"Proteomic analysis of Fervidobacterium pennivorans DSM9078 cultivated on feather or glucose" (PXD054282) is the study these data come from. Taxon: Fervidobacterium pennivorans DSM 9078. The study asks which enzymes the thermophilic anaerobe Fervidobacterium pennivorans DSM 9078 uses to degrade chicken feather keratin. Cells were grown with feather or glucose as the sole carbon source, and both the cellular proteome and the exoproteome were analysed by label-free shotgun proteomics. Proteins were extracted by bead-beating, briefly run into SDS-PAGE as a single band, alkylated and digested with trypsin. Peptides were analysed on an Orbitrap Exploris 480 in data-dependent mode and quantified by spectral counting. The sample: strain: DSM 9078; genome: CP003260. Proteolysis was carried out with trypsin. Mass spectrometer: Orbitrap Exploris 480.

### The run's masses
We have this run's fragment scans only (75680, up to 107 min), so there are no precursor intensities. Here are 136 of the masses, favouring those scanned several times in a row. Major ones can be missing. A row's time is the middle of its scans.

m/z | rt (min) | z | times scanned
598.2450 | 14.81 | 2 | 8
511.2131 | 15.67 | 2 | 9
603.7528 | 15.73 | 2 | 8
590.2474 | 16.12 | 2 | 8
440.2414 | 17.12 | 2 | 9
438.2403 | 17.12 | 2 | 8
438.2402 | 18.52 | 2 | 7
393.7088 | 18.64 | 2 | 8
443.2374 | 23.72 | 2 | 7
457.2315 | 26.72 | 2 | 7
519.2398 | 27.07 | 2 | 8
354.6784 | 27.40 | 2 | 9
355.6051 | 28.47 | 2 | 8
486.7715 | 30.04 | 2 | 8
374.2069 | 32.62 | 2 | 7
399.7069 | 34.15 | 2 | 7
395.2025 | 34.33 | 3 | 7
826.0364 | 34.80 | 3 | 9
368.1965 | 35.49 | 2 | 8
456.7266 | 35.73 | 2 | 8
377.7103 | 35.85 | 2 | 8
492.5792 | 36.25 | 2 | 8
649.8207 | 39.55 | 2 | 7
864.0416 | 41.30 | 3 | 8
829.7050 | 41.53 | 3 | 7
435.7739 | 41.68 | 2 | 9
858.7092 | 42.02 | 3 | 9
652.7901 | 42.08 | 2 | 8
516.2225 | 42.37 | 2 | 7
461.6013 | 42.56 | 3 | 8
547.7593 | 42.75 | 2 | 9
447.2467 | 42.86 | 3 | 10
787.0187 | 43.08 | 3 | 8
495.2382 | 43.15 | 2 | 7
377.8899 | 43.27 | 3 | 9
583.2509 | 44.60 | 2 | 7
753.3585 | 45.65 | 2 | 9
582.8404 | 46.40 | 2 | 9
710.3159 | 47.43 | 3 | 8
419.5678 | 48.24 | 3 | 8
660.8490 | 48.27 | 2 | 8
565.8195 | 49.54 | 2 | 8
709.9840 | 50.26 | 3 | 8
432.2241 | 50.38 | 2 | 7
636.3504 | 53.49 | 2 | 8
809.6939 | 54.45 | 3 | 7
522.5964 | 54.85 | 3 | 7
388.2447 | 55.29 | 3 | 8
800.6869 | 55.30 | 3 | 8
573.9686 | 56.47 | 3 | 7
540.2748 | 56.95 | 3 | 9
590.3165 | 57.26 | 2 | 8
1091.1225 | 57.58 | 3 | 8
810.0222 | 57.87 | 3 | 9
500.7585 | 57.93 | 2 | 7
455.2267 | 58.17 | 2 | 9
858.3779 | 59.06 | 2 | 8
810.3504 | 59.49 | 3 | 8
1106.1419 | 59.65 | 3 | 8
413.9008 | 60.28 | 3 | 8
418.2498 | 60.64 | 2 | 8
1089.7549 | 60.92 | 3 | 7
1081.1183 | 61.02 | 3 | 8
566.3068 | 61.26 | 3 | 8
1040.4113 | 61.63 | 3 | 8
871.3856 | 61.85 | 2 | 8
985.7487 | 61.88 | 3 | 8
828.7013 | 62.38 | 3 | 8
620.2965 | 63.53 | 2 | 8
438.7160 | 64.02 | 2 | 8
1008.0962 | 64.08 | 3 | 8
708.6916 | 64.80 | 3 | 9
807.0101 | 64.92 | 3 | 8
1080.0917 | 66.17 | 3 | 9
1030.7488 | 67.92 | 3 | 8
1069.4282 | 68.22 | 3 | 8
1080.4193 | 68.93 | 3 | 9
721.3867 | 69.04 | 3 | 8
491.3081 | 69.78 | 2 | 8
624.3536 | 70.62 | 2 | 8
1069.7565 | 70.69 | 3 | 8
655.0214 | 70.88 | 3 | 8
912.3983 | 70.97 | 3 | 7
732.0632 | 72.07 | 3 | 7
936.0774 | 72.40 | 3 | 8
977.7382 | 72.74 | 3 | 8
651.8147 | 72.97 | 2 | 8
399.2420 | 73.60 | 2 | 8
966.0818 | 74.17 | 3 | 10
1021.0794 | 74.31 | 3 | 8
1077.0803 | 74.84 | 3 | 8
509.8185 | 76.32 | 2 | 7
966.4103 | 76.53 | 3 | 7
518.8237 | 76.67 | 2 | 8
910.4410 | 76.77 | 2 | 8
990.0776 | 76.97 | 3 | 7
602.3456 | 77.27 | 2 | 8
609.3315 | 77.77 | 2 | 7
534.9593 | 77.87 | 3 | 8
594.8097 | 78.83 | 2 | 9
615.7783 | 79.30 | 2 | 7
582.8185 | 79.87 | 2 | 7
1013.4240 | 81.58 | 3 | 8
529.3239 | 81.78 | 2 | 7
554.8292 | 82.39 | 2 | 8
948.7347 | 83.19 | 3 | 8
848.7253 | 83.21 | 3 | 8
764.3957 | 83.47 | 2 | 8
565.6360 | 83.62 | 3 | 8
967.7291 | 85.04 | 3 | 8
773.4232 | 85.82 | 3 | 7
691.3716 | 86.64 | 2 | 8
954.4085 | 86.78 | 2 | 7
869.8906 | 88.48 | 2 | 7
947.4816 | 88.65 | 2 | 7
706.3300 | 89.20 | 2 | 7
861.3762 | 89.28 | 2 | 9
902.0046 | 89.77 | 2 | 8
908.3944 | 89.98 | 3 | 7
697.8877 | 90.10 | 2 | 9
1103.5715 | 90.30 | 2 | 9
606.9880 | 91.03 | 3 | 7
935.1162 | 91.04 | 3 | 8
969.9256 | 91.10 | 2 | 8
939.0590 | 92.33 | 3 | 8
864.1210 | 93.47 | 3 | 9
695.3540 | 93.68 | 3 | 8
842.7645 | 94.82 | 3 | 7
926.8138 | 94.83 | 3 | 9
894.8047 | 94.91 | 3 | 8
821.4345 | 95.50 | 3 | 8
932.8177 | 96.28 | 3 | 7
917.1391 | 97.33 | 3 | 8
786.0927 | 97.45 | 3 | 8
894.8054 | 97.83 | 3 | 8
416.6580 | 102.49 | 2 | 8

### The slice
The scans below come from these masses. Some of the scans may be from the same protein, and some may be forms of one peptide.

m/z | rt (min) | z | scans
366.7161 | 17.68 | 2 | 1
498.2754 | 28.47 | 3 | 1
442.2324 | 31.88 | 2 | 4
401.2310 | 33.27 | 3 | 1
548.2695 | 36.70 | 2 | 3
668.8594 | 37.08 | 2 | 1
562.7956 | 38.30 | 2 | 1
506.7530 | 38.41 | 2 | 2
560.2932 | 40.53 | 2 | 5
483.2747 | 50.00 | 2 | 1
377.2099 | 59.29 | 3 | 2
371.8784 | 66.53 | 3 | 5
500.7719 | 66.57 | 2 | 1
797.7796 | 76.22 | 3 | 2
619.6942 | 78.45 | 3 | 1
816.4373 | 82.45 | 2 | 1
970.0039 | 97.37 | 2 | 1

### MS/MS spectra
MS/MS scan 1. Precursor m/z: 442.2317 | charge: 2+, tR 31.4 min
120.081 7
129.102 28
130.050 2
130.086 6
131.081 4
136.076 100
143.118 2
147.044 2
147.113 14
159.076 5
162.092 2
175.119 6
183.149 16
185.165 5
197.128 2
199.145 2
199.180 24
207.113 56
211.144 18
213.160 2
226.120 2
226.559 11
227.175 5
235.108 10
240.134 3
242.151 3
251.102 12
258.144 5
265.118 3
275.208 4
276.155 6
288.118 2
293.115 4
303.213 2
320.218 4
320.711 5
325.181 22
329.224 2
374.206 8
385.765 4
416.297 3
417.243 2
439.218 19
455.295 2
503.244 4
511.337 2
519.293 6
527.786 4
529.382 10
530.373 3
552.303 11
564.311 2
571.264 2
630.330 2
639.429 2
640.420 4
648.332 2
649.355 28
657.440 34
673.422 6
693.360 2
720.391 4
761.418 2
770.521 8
Marked peaks: 147.113 (y(1)), 276.155 (y(2)), 439.218 (y(3)), 552.303 (y(4)), 649.355 (y(5)), 325.181 (y(5)^2+), 720.391 (y(6)), 235.108 (b(2)), 129.102 (y(1)-H2O), 130.086 (y(1)-NH3), 258.144 (y(2)-H2O), 207.113 (a(2)), 183.149 (internal PL-CO), 211.144 (internal PL), 265.118 (internal YE-CO), 293.115 (internal YE), 374.206 (internal PLY), 136.076 (imm(Y))
Peptide: YAPLYEK
Estimated probability: 0.50
Other possibilities: YAPIYEK - 0.50
From: Oxidoreductase, aryl-alcohol dehydrogenase like protein (Ferpe_1012, H9UC78)

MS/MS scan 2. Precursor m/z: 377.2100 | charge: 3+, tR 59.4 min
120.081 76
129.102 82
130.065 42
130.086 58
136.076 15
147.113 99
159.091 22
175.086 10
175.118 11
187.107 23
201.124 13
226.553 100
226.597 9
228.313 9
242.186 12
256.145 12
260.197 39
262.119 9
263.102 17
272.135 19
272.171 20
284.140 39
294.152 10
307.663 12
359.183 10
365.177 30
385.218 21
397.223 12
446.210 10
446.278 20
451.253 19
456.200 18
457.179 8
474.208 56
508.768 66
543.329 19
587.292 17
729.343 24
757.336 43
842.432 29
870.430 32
Marked peaks: 147.113 (y(1)), 260.197 (y(2)), 446.278 (y(3)), 543.329 (y(4)), 272.171 (y(4)^2+), 451.253 (y(6)^2+), 508.768 (y(7)^2+), 385.218 (b(3)), 587.292 (b(4)), 294.152 (b(4)^2+), 870.430 (b(6)), 129.102 (y(1)-H2O), 130.086 (y(1)-NH3), 242.186 (y(2)-H2O), 201.124 (a(2)), 842.432 (a(6)), 397.223 (internal PWL), 474.208 (internal DRW(+15.99)), 159.091 (imm(W))
Peptide: LDRW(+15.99)PWLK
Estimated probability: 0.90
From: Oxidoreductase, aryl-alcohol dehydrogenase like protein (Ferpe_1012, H9UC78)

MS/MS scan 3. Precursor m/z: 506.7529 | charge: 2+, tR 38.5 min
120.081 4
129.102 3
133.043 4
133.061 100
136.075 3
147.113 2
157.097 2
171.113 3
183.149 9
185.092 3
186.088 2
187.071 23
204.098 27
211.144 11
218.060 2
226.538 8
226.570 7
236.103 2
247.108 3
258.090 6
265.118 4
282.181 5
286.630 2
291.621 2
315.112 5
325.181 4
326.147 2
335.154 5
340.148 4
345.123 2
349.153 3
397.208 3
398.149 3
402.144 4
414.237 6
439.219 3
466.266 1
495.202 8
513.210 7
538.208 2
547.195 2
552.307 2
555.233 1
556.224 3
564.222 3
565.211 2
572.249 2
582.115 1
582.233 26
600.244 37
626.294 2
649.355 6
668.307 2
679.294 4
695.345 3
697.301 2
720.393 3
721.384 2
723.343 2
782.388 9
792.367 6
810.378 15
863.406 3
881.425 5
Marked peaks: 147.113 (y(1)), 439.219 (y(3)), 552.307 (y(4)), 649.355 (y(5)), 325.181 (y(5)^2+), 720.393 (y(6)), 129.102 (y(1)-H2O), 265.118 (a(2)), 136.075 (imm(Y))
Peptide: EYAPLYEK
Estimated probability: 0.45
Other possibilities: EYAPIYEK - 0.45
From: Oxidoreductase, aryl-alcohol dehydrogenase like protein (Ferpe_1012, H9UC78)

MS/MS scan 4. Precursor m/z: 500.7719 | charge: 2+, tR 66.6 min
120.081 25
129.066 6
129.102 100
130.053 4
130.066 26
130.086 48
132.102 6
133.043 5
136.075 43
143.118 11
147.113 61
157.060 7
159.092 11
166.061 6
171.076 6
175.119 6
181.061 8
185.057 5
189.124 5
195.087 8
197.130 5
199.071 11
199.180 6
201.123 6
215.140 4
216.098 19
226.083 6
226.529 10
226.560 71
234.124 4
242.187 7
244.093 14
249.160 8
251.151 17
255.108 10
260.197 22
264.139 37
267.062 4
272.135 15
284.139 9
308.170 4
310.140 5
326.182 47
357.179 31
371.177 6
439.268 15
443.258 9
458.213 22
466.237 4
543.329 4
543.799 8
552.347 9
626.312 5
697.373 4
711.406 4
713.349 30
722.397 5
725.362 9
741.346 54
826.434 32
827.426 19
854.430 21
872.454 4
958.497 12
Against scan 2, this peptide measures about 129.08 Da lighter. The peaks in common include that scan's y(1), y(2) and y(4). Moved by the same mass: scan 2's b(4) to 458.213 (b(3) here), b(6) to 741.346 (b(5) here).
Marked peaks: 147.113 (y(1)), 260.197 (y(2)), 543.329 (y(4)), 443.258 (y(6)^2+), 272.135 (b(2)), 458.213 (b(3)), 741.346 (b(5)), 371.177 (b(5)^2+), 854.430 (b(6)), 129.102 (y(1)-H2O), 130.086 (y(1)-NH3), 242.187 (y(2)-H2O), 255.108 (b(2)-NH3), 713.349 (a(5)), 826.434 (a(6)), 159.092 (imm(W))
Peptide: DRWPWLK
Estimated probability: 0.95
From: Oxidoreductase, aryl-alcohol dehydrogenase like protein (Ferpe_1012, H9UC78)

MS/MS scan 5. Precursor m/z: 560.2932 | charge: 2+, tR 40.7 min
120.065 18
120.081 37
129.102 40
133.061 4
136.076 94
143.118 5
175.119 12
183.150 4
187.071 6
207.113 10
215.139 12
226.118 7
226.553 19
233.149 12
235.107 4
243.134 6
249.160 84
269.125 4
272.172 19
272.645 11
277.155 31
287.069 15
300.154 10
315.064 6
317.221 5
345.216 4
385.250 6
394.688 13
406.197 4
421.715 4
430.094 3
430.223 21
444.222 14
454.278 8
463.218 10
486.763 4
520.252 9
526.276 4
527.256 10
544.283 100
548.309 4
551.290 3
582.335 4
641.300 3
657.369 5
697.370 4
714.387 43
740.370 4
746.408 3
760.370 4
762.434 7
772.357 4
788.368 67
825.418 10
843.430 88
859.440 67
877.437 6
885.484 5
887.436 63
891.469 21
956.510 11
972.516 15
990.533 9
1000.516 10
Marked peaks: 175.119 (y(1)), 544.283 (y(5)), 272.645 (y(5)^2+), 657.369 (y(6)), 714.387 (y(7)), 843.430 (y(8)), 956.510 (y(9)), 277.155 (b(2)), 406.197 (b(3)), 463.218 (b(4)), 526.276 (y(5)-H2O), 527.256 (y(5)-NH3), 825.418 (y(8)-H2O), 249.160 (a(2)), 551.290 (p-H2O^2+), 187.071 (internal EG), 215.139 (internal LE-CO), 226.118 (internal PQ), 243.134 (internal LE), 300.154 (internal LEG), 136.076 (imm(Y))
Peptide: YLEGIPQGSR
Estimated probability: 0.99
From: Oxidoreductase, aryl-alcohol dehydrogenase like protein (Ferpe_1012, H9UC78)

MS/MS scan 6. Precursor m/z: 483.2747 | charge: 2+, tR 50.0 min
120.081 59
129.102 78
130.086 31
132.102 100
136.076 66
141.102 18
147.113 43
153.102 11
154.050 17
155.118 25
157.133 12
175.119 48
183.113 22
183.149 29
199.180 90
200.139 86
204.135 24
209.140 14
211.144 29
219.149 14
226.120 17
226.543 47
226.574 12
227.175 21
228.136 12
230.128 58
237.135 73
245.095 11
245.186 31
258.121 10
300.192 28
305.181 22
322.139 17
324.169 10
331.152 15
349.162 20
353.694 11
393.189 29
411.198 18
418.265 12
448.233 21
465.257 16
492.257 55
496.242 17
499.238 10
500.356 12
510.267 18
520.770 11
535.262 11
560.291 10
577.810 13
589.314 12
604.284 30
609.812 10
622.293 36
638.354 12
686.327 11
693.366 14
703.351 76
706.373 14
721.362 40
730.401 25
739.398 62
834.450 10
Marked peaks: 132.102 (y(1)), 245.186 (y(2)), 349.162 (b(3)), 448.233 (b(4)), 535.262 (b(5)), 622.293 (b(6)), 721.362 (b(7)), 834.450 (b(8)), 227.175 (y(2)-H2O), 331.152 (b(3)-H2O), 604.284 (b(6)-H2O), 703.351 (b(7)-H2O), 693.366 (a(7)), 300.192 (internal SVI), 324.169 (internal HVS), 411.198 (internal HVSS)
Peptide: NPHVSSVIL
Estimated probability: 0.99
From: Oxidoreductase, aryl-alcohol dehydrogenase like protein (Ferpe_1012, H9UC78)

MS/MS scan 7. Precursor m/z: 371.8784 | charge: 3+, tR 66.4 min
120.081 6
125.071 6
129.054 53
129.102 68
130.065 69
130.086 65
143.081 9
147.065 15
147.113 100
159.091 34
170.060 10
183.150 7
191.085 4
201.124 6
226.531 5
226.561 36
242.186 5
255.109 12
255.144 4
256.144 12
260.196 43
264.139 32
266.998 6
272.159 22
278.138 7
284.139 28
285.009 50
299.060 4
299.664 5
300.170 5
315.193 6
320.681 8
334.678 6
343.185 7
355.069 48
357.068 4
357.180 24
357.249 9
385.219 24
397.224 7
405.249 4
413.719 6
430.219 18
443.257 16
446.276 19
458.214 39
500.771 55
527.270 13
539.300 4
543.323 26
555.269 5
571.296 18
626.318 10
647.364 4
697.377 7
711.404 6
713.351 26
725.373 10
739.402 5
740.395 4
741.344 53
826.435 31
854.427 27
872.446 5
Against scan 2, this peptide measures about 15.99 Da lighter. Recurring here: scan 2's b(3), y(1), y(2), y(3) and y(4). Moved by the same mass, divided by the ion's charge: scan 2's b(4) to 571.296, b(6) to 854.427, y(6)^2+ to 443.257, y(7)^2+ to 500.771.
Marked peaks: 147.113 (y(1)), 260.196 (y(2)), 446.276 (y(3)), 543.323 (y(4)), 443.257 (y(6)^2+), 500.771 (y(7)^2+), 385.219 (b(3)), 571.296 (b(4)), 334.678 (b(5)^2+), 854.427 (b(6)), 129.102 (y(1)-H2O), 130.086 (y(1)-NH3), 242.186 (y(2)-H2O), 201.124 (a(2)), 826.435 (a(6)), 397.224 (internal PWL), 458.214 (internal DRW), 555.269 (internal DRWP), 626.318 (internal RWPW), 159.091 (imm(W))
Peptide: LDRWPWLK
Estimated probability: 0.99
From: Oxidoreductase, aryl-alcohol dehydrogenase like protein (Ferpe_1012, H9UC78)

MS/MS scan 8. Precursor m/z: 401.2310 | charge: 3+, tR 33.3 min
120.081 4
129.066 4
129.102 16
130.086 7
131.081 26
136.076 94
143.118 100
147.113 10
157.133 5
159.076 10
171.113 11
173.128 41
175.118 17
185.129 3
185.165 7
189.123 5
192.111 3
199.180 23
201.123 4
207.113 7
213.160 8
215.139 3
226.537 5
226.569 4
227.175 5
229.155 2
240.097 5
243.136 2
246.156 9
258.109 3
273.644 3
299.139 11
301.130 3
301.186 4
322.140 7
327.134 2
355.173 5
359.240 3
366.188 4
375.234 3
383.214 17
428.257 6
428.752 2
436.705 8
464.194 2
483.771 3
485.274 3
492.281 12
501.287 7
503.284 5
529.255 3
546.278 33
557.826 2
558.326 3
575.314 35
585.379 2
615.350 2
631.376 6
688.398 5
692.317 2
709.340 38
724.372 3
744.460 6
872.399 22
Marked peaks: 147.113 (y(1)), 503.284 (y(4)), 631.376 (y(5)), 744.460 (y(6)), 501.287 (y(8)^2+), 557.826 (y(9)^2+), 201.123 (b(2)), 129.102 (y(1)-H2O), 130.086 (y(1)-NH3), 485.274 (y(4)-H2O), 243.136 (y(4)-H2O^2+), 492.281 (y(8)-H2O^2+), 173.128 (a(2)), 558.326 (y(9)^2+ isotope)
Peptide: SLEQLKENIK
Estimated probability: 0.90
From: Oxidoreductase, aryl-alcohol dehydrogenase like protein (Ferpe_1012, H9UC78)

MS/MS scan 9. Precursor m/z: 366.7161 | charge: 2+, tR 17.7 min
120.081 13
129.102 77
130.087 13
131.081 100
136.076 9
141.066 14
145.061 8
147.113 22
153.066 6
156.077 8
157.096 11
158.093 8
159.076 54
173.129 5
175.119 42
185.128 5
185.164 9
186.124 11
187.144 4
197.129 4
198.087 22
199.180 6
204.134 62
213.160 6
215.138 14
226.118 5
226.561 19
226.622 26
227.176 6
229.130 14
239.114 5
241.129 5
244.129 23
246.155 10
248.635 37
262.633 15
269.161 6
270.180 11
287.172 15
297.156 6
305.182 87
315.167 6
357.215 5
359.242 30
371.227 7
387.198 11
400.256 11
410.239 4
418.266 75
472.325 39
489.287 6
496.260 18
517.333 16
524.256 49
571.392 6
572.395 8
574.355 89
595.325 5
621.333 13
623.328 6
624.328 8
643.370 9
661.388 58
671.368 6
Marked peaks: 147.113 (y(1)), 204.134 (y(2)), 305.182 (y(3)), 418.266 (y(4)), 517.333 (y(5)), 574.355 (y(6)), 661.388 (y(7)), 159.076 (b(2)), 315.167 (b(4)), 129.102 (y(1)-H2O), 130.087 (y(1)-NH3), 186.124 (y(2)-H2O), 287.172 (y(3)-H2O), 400.256 (y(4)-H2O), 141.066 (b(2)-H2O), 198.087 (b(3)-H2O), 297.156 (b(4)-H2O), 410.239 (b(5)-H2O), 131.081 (a(2)), 145.061 (internal SG), 157.096 (internal GV), 185.164 (internal VL-CO), 187.144 (internal LT-CO), 197.129 (internal LT-H2O), 213.160 (internal VL), 215.138 (internal LT), 226.118 (internal SGV-H2O), 244.129 (internal SGV), 270.180 (internal GVL), 357.215 (internal SGVL), 371.227 (internal GVLT)
Peptide: ASGVLTGK
Estimated probability: 0.99
From: Oxidoreductase, aryl-alcohol dehydrogenase like protein (Ferpe_1012, H9UC78)

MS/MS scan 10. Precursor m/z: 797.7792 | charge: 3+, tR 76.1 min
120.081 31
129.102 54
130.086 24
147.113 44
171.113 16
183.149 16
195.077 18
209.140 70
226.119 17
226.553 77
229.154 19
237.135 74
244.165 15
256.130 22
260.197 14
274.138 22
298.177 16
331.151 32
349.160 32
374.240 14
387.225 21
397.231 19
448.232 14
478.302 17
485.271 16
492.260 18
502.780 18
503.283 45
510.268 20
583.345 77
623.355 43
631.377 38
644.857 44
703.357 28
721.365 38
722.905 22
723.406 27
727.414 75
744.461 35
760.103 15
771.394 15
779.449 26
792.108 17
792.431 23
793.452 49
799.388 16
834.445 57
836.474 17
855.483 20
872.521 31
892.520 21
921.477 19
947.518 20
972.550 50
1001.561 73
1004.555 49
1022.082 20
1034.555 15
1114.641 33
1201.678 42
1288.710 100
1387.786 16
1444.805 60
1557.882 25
Compared with scan 8, this peptide measures about 1189.64 Da heavier. Recurring here: that scan's y(1), y(4), y(5) and y(6).
Marked peaks: 147.113 (y(1)), 260.197 (y(2)), 374.240 (y(3)), 503.283 (y(4)), 631.377 (y(5)), 744.461 (y(6)), 872.521 (y(7)), 1001.561 (y(8)), 1114.641 (y(9)), 1201.678 (y(10)), 1288.710 (y(11)), 644.857 (y(11)^2+), 1387.786 (y(12)), 1444.805 (y(13)), 722.905 (y(13)^2+), 1557.882 (y(14)), 779.449 (y(14)^2+), 972.550 (y(18)^2+), 1022.082 (y(19)^2+), 727.414 (y(20)^3+), 349.160 (b(3)), 448.232 (b(4)), 721.365 (b(7)), 834.445 (b(8)), 1004.555 (b(10)), 502.780 (b(10)^2+), 129.102 (y(1)-H2O), 130.086 (y(1)-NH3), 485.271 (y(4)-H2O), 195.077 (b(2)-NH3), 331.151 (b(3)-H2O), 703.357 (b(7)-H2O), 792.108 (p-NH3^3+), 171.113 (internal LG), 209.140 (internal HV-CO), 237.135 (internal HV), 256.130 (internal VSS-H2O), 274.138 (internal VSS), 387.225 (internal SSVI), 723.406 (y(13)^2+ isotope)
Peptide: NPHVSSVILGVSSLEQLKENIK
Estimated probability: 0.99
From: Oxidoreductase, aryl-alcohol dehydrogenase like protein (Ferpe_1012, H9UC78)

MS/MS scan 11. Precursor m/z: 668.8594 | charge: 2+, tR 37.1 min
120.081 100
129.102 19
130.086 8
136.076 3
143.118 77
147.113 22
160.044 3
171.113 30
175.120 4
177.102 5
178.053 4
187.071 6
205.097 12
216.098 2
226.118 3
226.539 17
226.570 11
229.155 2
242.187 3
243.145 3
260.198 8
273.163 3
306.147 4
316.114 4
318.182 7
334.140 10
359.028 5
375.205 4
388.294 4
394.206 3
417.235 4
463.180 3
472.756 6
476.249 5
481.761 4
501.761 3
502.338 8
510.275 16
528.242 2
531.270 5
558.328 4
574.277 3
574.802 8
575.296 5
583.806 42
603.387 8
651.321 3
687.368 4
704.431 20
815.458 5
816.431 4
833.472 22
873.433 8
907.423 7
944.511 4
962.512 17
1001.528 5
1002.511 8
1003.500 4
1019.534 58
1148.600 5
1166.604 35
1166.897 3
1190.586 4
Marked peaks: 147.113 (y(1)), 260.198 (y(2)), 388.294 (y(3)), 502.338 (y(4)), 603.387 (y(5)), 704.431 (y(6)), 833.472 (y(7)), 417.235 (y(7)^2+), 962.512 (y(8)), 481.761 (y(8)^2+), 1019.534 (y(9)), 510.275 (y(9)^2+), 1166.604 (y(10)), 583.806 (y(10)^2+), 171.113 (b(2)), 318.182 (b(3)), 375.205 (b(4)), 1190.586 (b(11)), 129.102 (y(1)-H2O), 130.086 (y(1)-NH3), 242.187 (y(2)-H2O), 815.458 (y(7)-H2O), 816.431 (y(7)-NH3), 944.511 (y(8)-H2O), 472.756 (y(8)-H2O^2+), 1001.528 (y(9)-H2O), 1002.511 (y(9)-NH3), 501.761 (y(9)-NH3^2+), 1148.600 (y(10)-H2O), 574.802 (y(10)-H2O^2+), 575.296 (y(10)-NH3^2+), 143.118 (a(2)), 177.102 (internal FG-CO), 187.071 (internal GE), 205.097 (internal FG), 216.098 (internal TN), 243.145 (internal NK), 316.114 (internal GEE), 334.140 (internal FGE), 463.180 (internal FGEE), 120.081 (imm(F))
Peptide: GIFGEETTNKIK
Estimated probability: 0.99
From: Oxidoreductase, aryl-alcohol dehydrogenase like protein (Ferpe_1012, H9UC78)

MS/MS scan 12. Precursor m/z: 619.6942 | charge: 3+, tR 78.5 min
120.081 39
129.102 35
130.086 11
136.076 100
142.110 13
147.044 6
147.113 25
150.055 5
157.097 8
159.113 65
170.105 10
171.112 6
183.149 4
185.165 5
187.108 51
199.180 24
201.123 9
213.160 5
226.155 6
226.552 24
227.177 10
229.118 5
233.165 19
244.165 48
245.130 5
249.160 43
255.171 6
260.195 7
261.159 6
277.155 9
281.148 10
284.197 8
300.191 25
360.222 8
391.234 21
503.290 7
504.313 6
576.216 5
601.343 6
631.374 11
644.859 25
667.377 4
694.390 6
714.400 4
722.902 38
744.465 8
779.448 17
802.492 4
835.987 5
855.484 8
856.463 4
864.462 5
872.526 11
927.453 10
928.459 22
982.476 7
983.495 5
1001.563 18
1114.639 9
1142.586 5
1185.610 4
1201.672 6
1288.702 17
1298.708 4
Relative to scan 10, this peptide measures about 534.25 Da lighter. Shared peaks include scan 10's y(7), y(8), y(9), y(10), y(11), y(11)^2+, y(13)^2+ and y(14)^2+. Shifted by that mass: that scan's b(7) to 187.108 (b(2) here), b(8) to 300.191 (b(3) here).
Marked peaks: 147.113 (y(1)), 260.195 (y(2)), 503.290 (y(4)), 631.374 (y(5)), 744.465 (y(6)), 872.526 (y(7)), 1001.563 (y(8)), 1114.639 (y(9)), 1201.672 (y(10)), 601.343 (y(10)^2+), 1288.702 (y(11)), 644.859 (y(11)^2+), 694.390 (y(12)^2+), 722.902 (y(13)^2+), 779.448 (y(14)^2+), 835.987 (y(15)^2+), 187.108 (b(2)), 300.191 (b(3)), 129.102 (y(1)-H2O), 130.086 (y(1)-NH3), 855.484 (y(7)-NH3), 714.400 (y(13)-NH3^2+), 159.113 (a(2)), 284.197 (internal ILG)
Peptide: SVILGVSSLEQLKENIK
Estimated probability: 0.99
From: Oxidoreductase, aryl-alcohol dehydrogenase like protein (Ferpe_1012, H9UC78)

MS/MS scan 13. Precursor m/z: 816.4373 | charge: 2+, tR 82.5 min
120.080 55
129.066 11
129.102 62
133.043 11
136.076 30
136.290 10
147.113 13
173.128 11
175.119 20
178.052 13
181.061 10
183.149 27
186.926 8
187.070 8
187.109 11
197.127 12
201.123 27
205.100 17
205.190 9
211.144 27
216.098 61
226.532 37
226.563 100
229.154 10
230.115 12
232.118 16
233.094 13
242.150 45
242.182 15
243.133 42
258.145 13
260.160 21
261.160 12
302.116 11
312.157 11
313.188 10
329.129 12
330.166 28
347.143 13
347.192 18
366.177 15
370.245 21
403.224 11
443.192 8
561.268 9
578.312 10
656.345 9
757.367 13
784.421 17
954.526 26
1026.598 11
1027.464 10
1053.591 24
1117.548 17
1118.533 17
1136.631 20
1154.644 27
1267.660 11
Marked peaks: 260.160 (y(2)), 347.192 (y(3)), 370.245 (b(3)), 784.421 (b(7)), 954.526 (b(9)), 1053.591 (b(10)), 1154.644 (b(11)), 242.150 (y(2)-H2O), 243.133 (y(2)-NH3), 330.166 (y(3)-NH3), 561.268 (y(5)-H2O), 1136.631 (b(11)-H2O), 1267.660 (b(12)-H2O), 258.145 (internal GVT), 313.188 (internal QIA)
Peptide: LKQIADDLGVTMSQL
Estimated probability: 0.99
From: Oxidoreductase, aryl-alcohol dehydrogenase like protein (Ferpe_1012, H9UC78)

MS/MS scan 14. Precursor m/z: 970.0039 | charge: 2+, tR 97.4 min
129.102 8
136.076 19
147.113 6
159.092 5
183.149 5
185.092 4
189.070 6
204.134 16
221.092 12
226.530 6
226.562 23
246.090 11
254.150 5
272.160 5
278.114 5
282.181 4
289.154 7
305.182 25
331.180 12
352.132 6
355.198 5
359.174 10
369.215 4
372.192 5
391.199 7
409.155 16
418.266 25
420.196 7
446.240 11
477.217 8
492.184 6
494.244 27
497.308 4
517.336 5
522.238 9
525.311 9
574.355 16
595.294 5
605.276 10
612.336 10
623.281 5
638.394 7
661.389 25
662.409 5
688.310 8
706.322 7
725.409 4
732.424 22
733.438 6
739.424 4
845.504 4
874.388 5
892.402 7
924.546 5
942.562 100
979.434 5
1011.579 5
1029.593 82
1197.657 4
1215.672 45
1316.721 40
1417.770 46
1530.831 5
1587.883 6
Against scan 9, this peptide measures about 1206.58 Da heavier. Recurring here: that scan's y(1), y(2), y(3), y(4), y(5), y(6) and y(7).
Marked peaks: 147.113 (y(1)), 204.134 (y(2)), 305.182 (y(3)), 418.266 (y(4)), 517.336 (y(5)), 574.355 (y(6)), 661.389 (y(7)), 732.424 (y(8)), 845.504 (y(9)), 942.562 (y(10)), 1029.593 (y(11)), 1215.672 (y(12)), 1316.721 (y(13)), 1417.770 (y(14)), 1587.883 (y(16)), 221.092 (b(2)), 352.132 (b(3)), 409.155 (b(4)), 522.238 (b(5)), 623.281 (b(6)), 129.102 (y(1)-H2O), 924.546 (y(10)-H2O), 1011.579 (y(11)-H2O), 1197.657 (y(12)-H2O), 605.276 (b(6)-H2O), 706.322 (b(7)-H2O), 892.402 (b(8)-H2O), 979.434 (b(9)-H2O), 494.244 (a(5)), 595.294 (a(6)), 185.092 (internal SP), 189.070 (internal GM), 246.090 (internal GMG), 254.150 (internal GLT-H2O), 272.160 (internal GLT), 282.181 (internal PLA), 359.174 (internal GMGL), 369.215 (internal SPLA), 136.076 (imm(Y)), 159.092 (imm(W))
Peptide: YGMGLTTWSPLASGVLTGK
Estimated probability: 0.99
From: Oxidoreductase, aryl-alcohol dehydrogenase like protein (Ferpe_1012, H9UC78)

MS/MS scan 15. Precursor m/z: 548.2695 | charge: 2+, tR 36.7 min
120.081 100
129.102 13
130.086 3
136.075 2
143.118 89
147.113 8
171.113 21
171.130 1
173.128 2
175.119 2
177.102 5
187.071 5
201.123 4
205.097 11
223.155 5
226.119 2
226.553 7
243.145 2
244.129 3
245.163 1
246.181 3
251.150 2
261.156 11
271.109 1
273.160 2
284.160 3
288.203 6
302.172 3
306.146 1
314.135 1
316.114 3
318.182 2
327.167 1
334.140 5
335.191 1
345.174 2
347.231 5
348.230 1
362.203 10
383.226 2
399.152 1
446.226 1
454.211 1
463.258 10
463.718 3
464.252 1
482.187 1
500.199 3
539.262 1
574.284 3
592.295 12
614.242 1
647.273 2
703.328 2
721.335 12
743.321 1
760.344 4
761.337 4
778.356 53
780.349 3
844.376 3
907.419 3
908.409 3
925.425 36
Compared with scan 11, the neutral mass is about 241.18 Da lighter. The peaks in common include that scan's b(2), b(3) and y(1). Moved by the same mass: scan 11's y(4) to 261.156 (y(2) here), y(5) to 362.203 (y(3) here), y(7) to 592.295 (y(5) here), y(8) to 721.335 (y(6) here), y(9) to 778.356 (y(7) here).
Marked peaks: 147.113 (y(1)), 261.156 (y(2)), 362.203 (y(3)), 592.295 (y(5)), 721.335 (y(6)), 778.356 (y(7)), 925.425 (y(8)), 171.113 (b(2)), 318.182 (b(3)), 129.102 (y(1)-H2O), 130.086 (y(1)-NH3), 243.145 (y(2)-H2O), 244.129 (y(2)-NH3), 345.174 (y(3)-NH3), 446.226 (y(4)-NH3), 574.284 (y(5)-H2O), 703.328 (y(6)-H2O), 760.344 (y(7)-H2O), 761.337 (y(7)-NH3), 907.419 (y(8)-H2O), 454.211 (y(8)-H2O^2+), 143.118 (a(2)), 539.262 (p-H2O^2+), 177.102 (internal FG-CO), 187.071 (internal GE), 205.097 (internal FG), 316.114 (internal GEE), 334.140 (internal FGE), 120.081 (imm(F))
Peptide: GIFGEETTNK
Estimated probability: 0.99
From: Oxidoreductase, aryl-alcohol dehydrogenase like protein (Ferpe_1012, H9UC78)

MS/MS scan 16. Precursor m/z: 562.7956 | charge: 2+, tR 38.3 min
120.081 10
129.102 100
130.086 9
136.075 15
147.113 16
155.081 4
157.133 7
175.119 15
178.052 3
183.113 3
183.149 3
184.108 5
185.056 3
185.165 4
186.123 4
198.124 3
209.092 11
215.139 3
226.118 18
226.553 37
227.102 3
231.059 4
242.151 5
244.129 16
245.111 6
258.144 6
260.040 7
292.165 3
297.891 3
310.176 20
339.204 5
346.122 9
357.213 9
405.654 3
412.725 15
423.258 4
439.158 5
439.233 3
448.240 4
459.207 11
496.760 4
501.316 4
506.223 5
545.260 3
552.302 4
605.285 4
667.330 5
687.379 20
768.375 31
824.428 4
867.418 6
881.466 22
Marked peaks: 147.113 (y(1)), 310.176 (y(2)), 423.258 (y(3)), 552.302 (y(4)), 667.330 (y(5)), 768.375 (y(6)), 881.466 (y(7)), 244.129 (b(2)), 357.213 (b(3)), 129.102 (y(1)-H2O), 130.086 (y(1)-NH3), 292.165 (y(2)-H2O), 226.118 (b(2)-H2O), 227.102 (b(2)-NH3), 339.204 (b(3)-H2O), 346.122 (internal TDE), 459.207 (internal ITDE), 136.075 (imm(Y))
Peptide: DKITDEIYK
Estimated probability: 0.99
From: Oxidoreductase, aryl-alcohol dehydrogenase like protein (Ferpe_1012, H9UC78)

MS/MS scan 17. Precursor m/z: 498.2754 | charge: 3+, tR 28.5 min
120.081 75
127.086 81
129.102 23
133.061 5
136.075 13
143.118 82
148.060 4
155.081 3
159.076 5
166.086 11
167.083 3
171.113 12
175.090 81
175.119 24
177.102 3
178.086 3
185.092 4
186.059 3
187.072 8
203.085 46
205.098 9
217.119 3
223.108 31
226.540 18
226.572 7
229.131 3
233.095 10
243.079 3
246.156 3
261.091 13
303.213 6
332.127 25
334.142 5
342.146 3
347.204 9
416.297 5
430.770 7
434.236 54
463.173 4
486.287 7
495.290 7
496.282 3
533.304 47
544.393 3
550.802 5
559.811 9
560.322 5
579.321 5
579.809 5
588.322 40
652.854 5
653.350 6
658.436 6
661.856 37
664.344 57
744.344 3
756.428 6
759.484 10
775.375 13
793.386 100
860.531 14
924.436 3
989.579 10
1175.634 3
Relative to scan 11, the neutral mass is about 156.10 Da heavier. The peaks in common include that scan's b(2). Moved by the same mass: scan 11's y(1) to 303.213 (y(2) here), y(2) to 416.297 (y(3) here), y(3) to 544.393 (y(4) here), y(4) to 658.436 (y(5) here), y(5) to 759.484 (y(6) here).
Marked peaks: 175.119 (y(1)), 303.213 (y(2)), 416.297 (y(3)), 544.393 (y(4)), 658.436 (y(5)), 759.484 (y(6)), 860.531 (y(7)), 430.770 (y(7)^2+), 989.579 (y(8)), 495.290 (y(8)^2+), 559.811 (y(9)^2+), 1175.634 (y(10)), 588.322 (y(10)^2+), 661.856 (y(11)^2+), 171.113 (b(2)), 486.287 (y(8)-H2O^2+), 550.802 (y(9)-H2O^2+), 579.321 (y(10)-H2O^2+), 579.809 (y(10)-NH3^2+), 652.854 (y(11)-H2O^2+), 143.118 (a(2)), 334.142 (internal FGE), 120.081 (imm(F)), 653.350 (y(11)-H2O^2+ isotope)
Peptide: GIFGEETTNKIKR
Estimated probability: 0.99
From: Oxidoreductase, aryl-alcohol dehydrogenase like protein (Ferpe_1012, H9UC78)
Probable second peptide in the scan: AMEMVSTAR (2+), giving 203.085 (b(2)), 246.156 (y(2)), 332.127 (b(3)), 347.204 (y(3)), 434.236 (y(4)), 533.304 (y(5)), 664.344 (y(6)), 793.386 (y(7))

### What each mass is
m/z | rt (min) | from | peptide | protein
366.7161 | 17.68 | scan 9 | ASGVLTGK | Oxidoreductase, aryl-alcohol dehydrogenase like protein (H9UC78)
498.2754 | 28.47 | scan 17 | GIFGEETTNKIKR | Oxidoreductase, aryl-alcohol dehydrogenase like protein (H9UC78)
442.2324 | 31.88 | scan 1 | YAPLYEK (I or L uncertain) | Oxidoreductase, aryl-alcohol dehydrogenase like protein (H9UC78)
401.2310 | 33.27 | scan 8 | SLEQLKENIK | Oxidoreductase, aryl-alcohol dehydrogenase like protein (H9UC78)
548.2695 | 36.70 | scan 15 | GIFGEETTNK | Oxidoreductase, aryl-alcohol dehydrogenase like protein (H9UC78)
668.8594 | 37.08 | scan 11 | GIFGEETTNKIK | Oxidoreductase, aryl-alcohol dehydrogenase like protein (H9UC78)
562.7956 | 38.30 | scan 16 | DKITDEIYK | Oxidoreductase, aryl-alcohol dehydrogenase like protein (H9UC78)
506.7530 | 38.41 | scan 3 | EYAPLYEK (I or L uncertain) | Oxidoreductase, aryl-alcohol dehydrogenase like protein (H9UC78)
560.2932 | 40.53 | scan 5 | YLEGIPQGSR | Oxidoreductase, aryl-alcohol dehydrogenase like protein (H9UC78)
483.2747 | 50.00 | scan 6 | NPHVSSVIL | Oxidoreductase, aryl-alcohol dehydrogenase like protein (H9UC78)
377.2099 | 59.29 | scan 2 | LDRW(+15.99)PWLK | Oxidoreductase, aryl-alcohol dehydrogenase like protein (H9UC78)
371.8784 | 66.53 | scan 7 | LDRWPWLK | Oxidoreductase, aryl-alcohol dehydrogenase like protein (H9UC78)
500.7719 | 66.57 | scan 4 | DRWPWLK | Oxidoreductase, aryl-alcohol dehydrogenase like protein (H9UC78)
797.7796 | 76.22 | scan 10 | NPHVSSVILGVSSLEQLKENIK | Oxidoreductase, aryl-alcohol dehydrogenase like protein (H9UC78)
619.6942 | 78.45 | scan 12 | SVILGVSSLEQLKENIK | Oxidoreductase, aryl-alcohol dehydrogenase like protein (H9UC78)
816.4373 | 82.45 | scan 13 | LKQIADDLGVTMSQL | Oxidoreductase, aryl-alcohol dehydrogenase like protein (H9UC78)
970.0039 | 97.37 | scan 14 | YGMGLTTWSPLASGVLTGK | Oxidoreductase, aryl-alcohol dehydrogenase like protein (H9UC78)

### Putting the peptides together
- Scans 1, 2, 3, 4, 5, 6, 7, 8, 9, 10, 11, 12, 13, 14, 15, 16 and 17: 16 peptides of Oxidoreductase, aryl-alcohol dehydrogenase like protein (Ferpe_1012, H9UC78). These scans cover residues 190-234, 241-268, 276-297 and 303-311 of its 317 residues.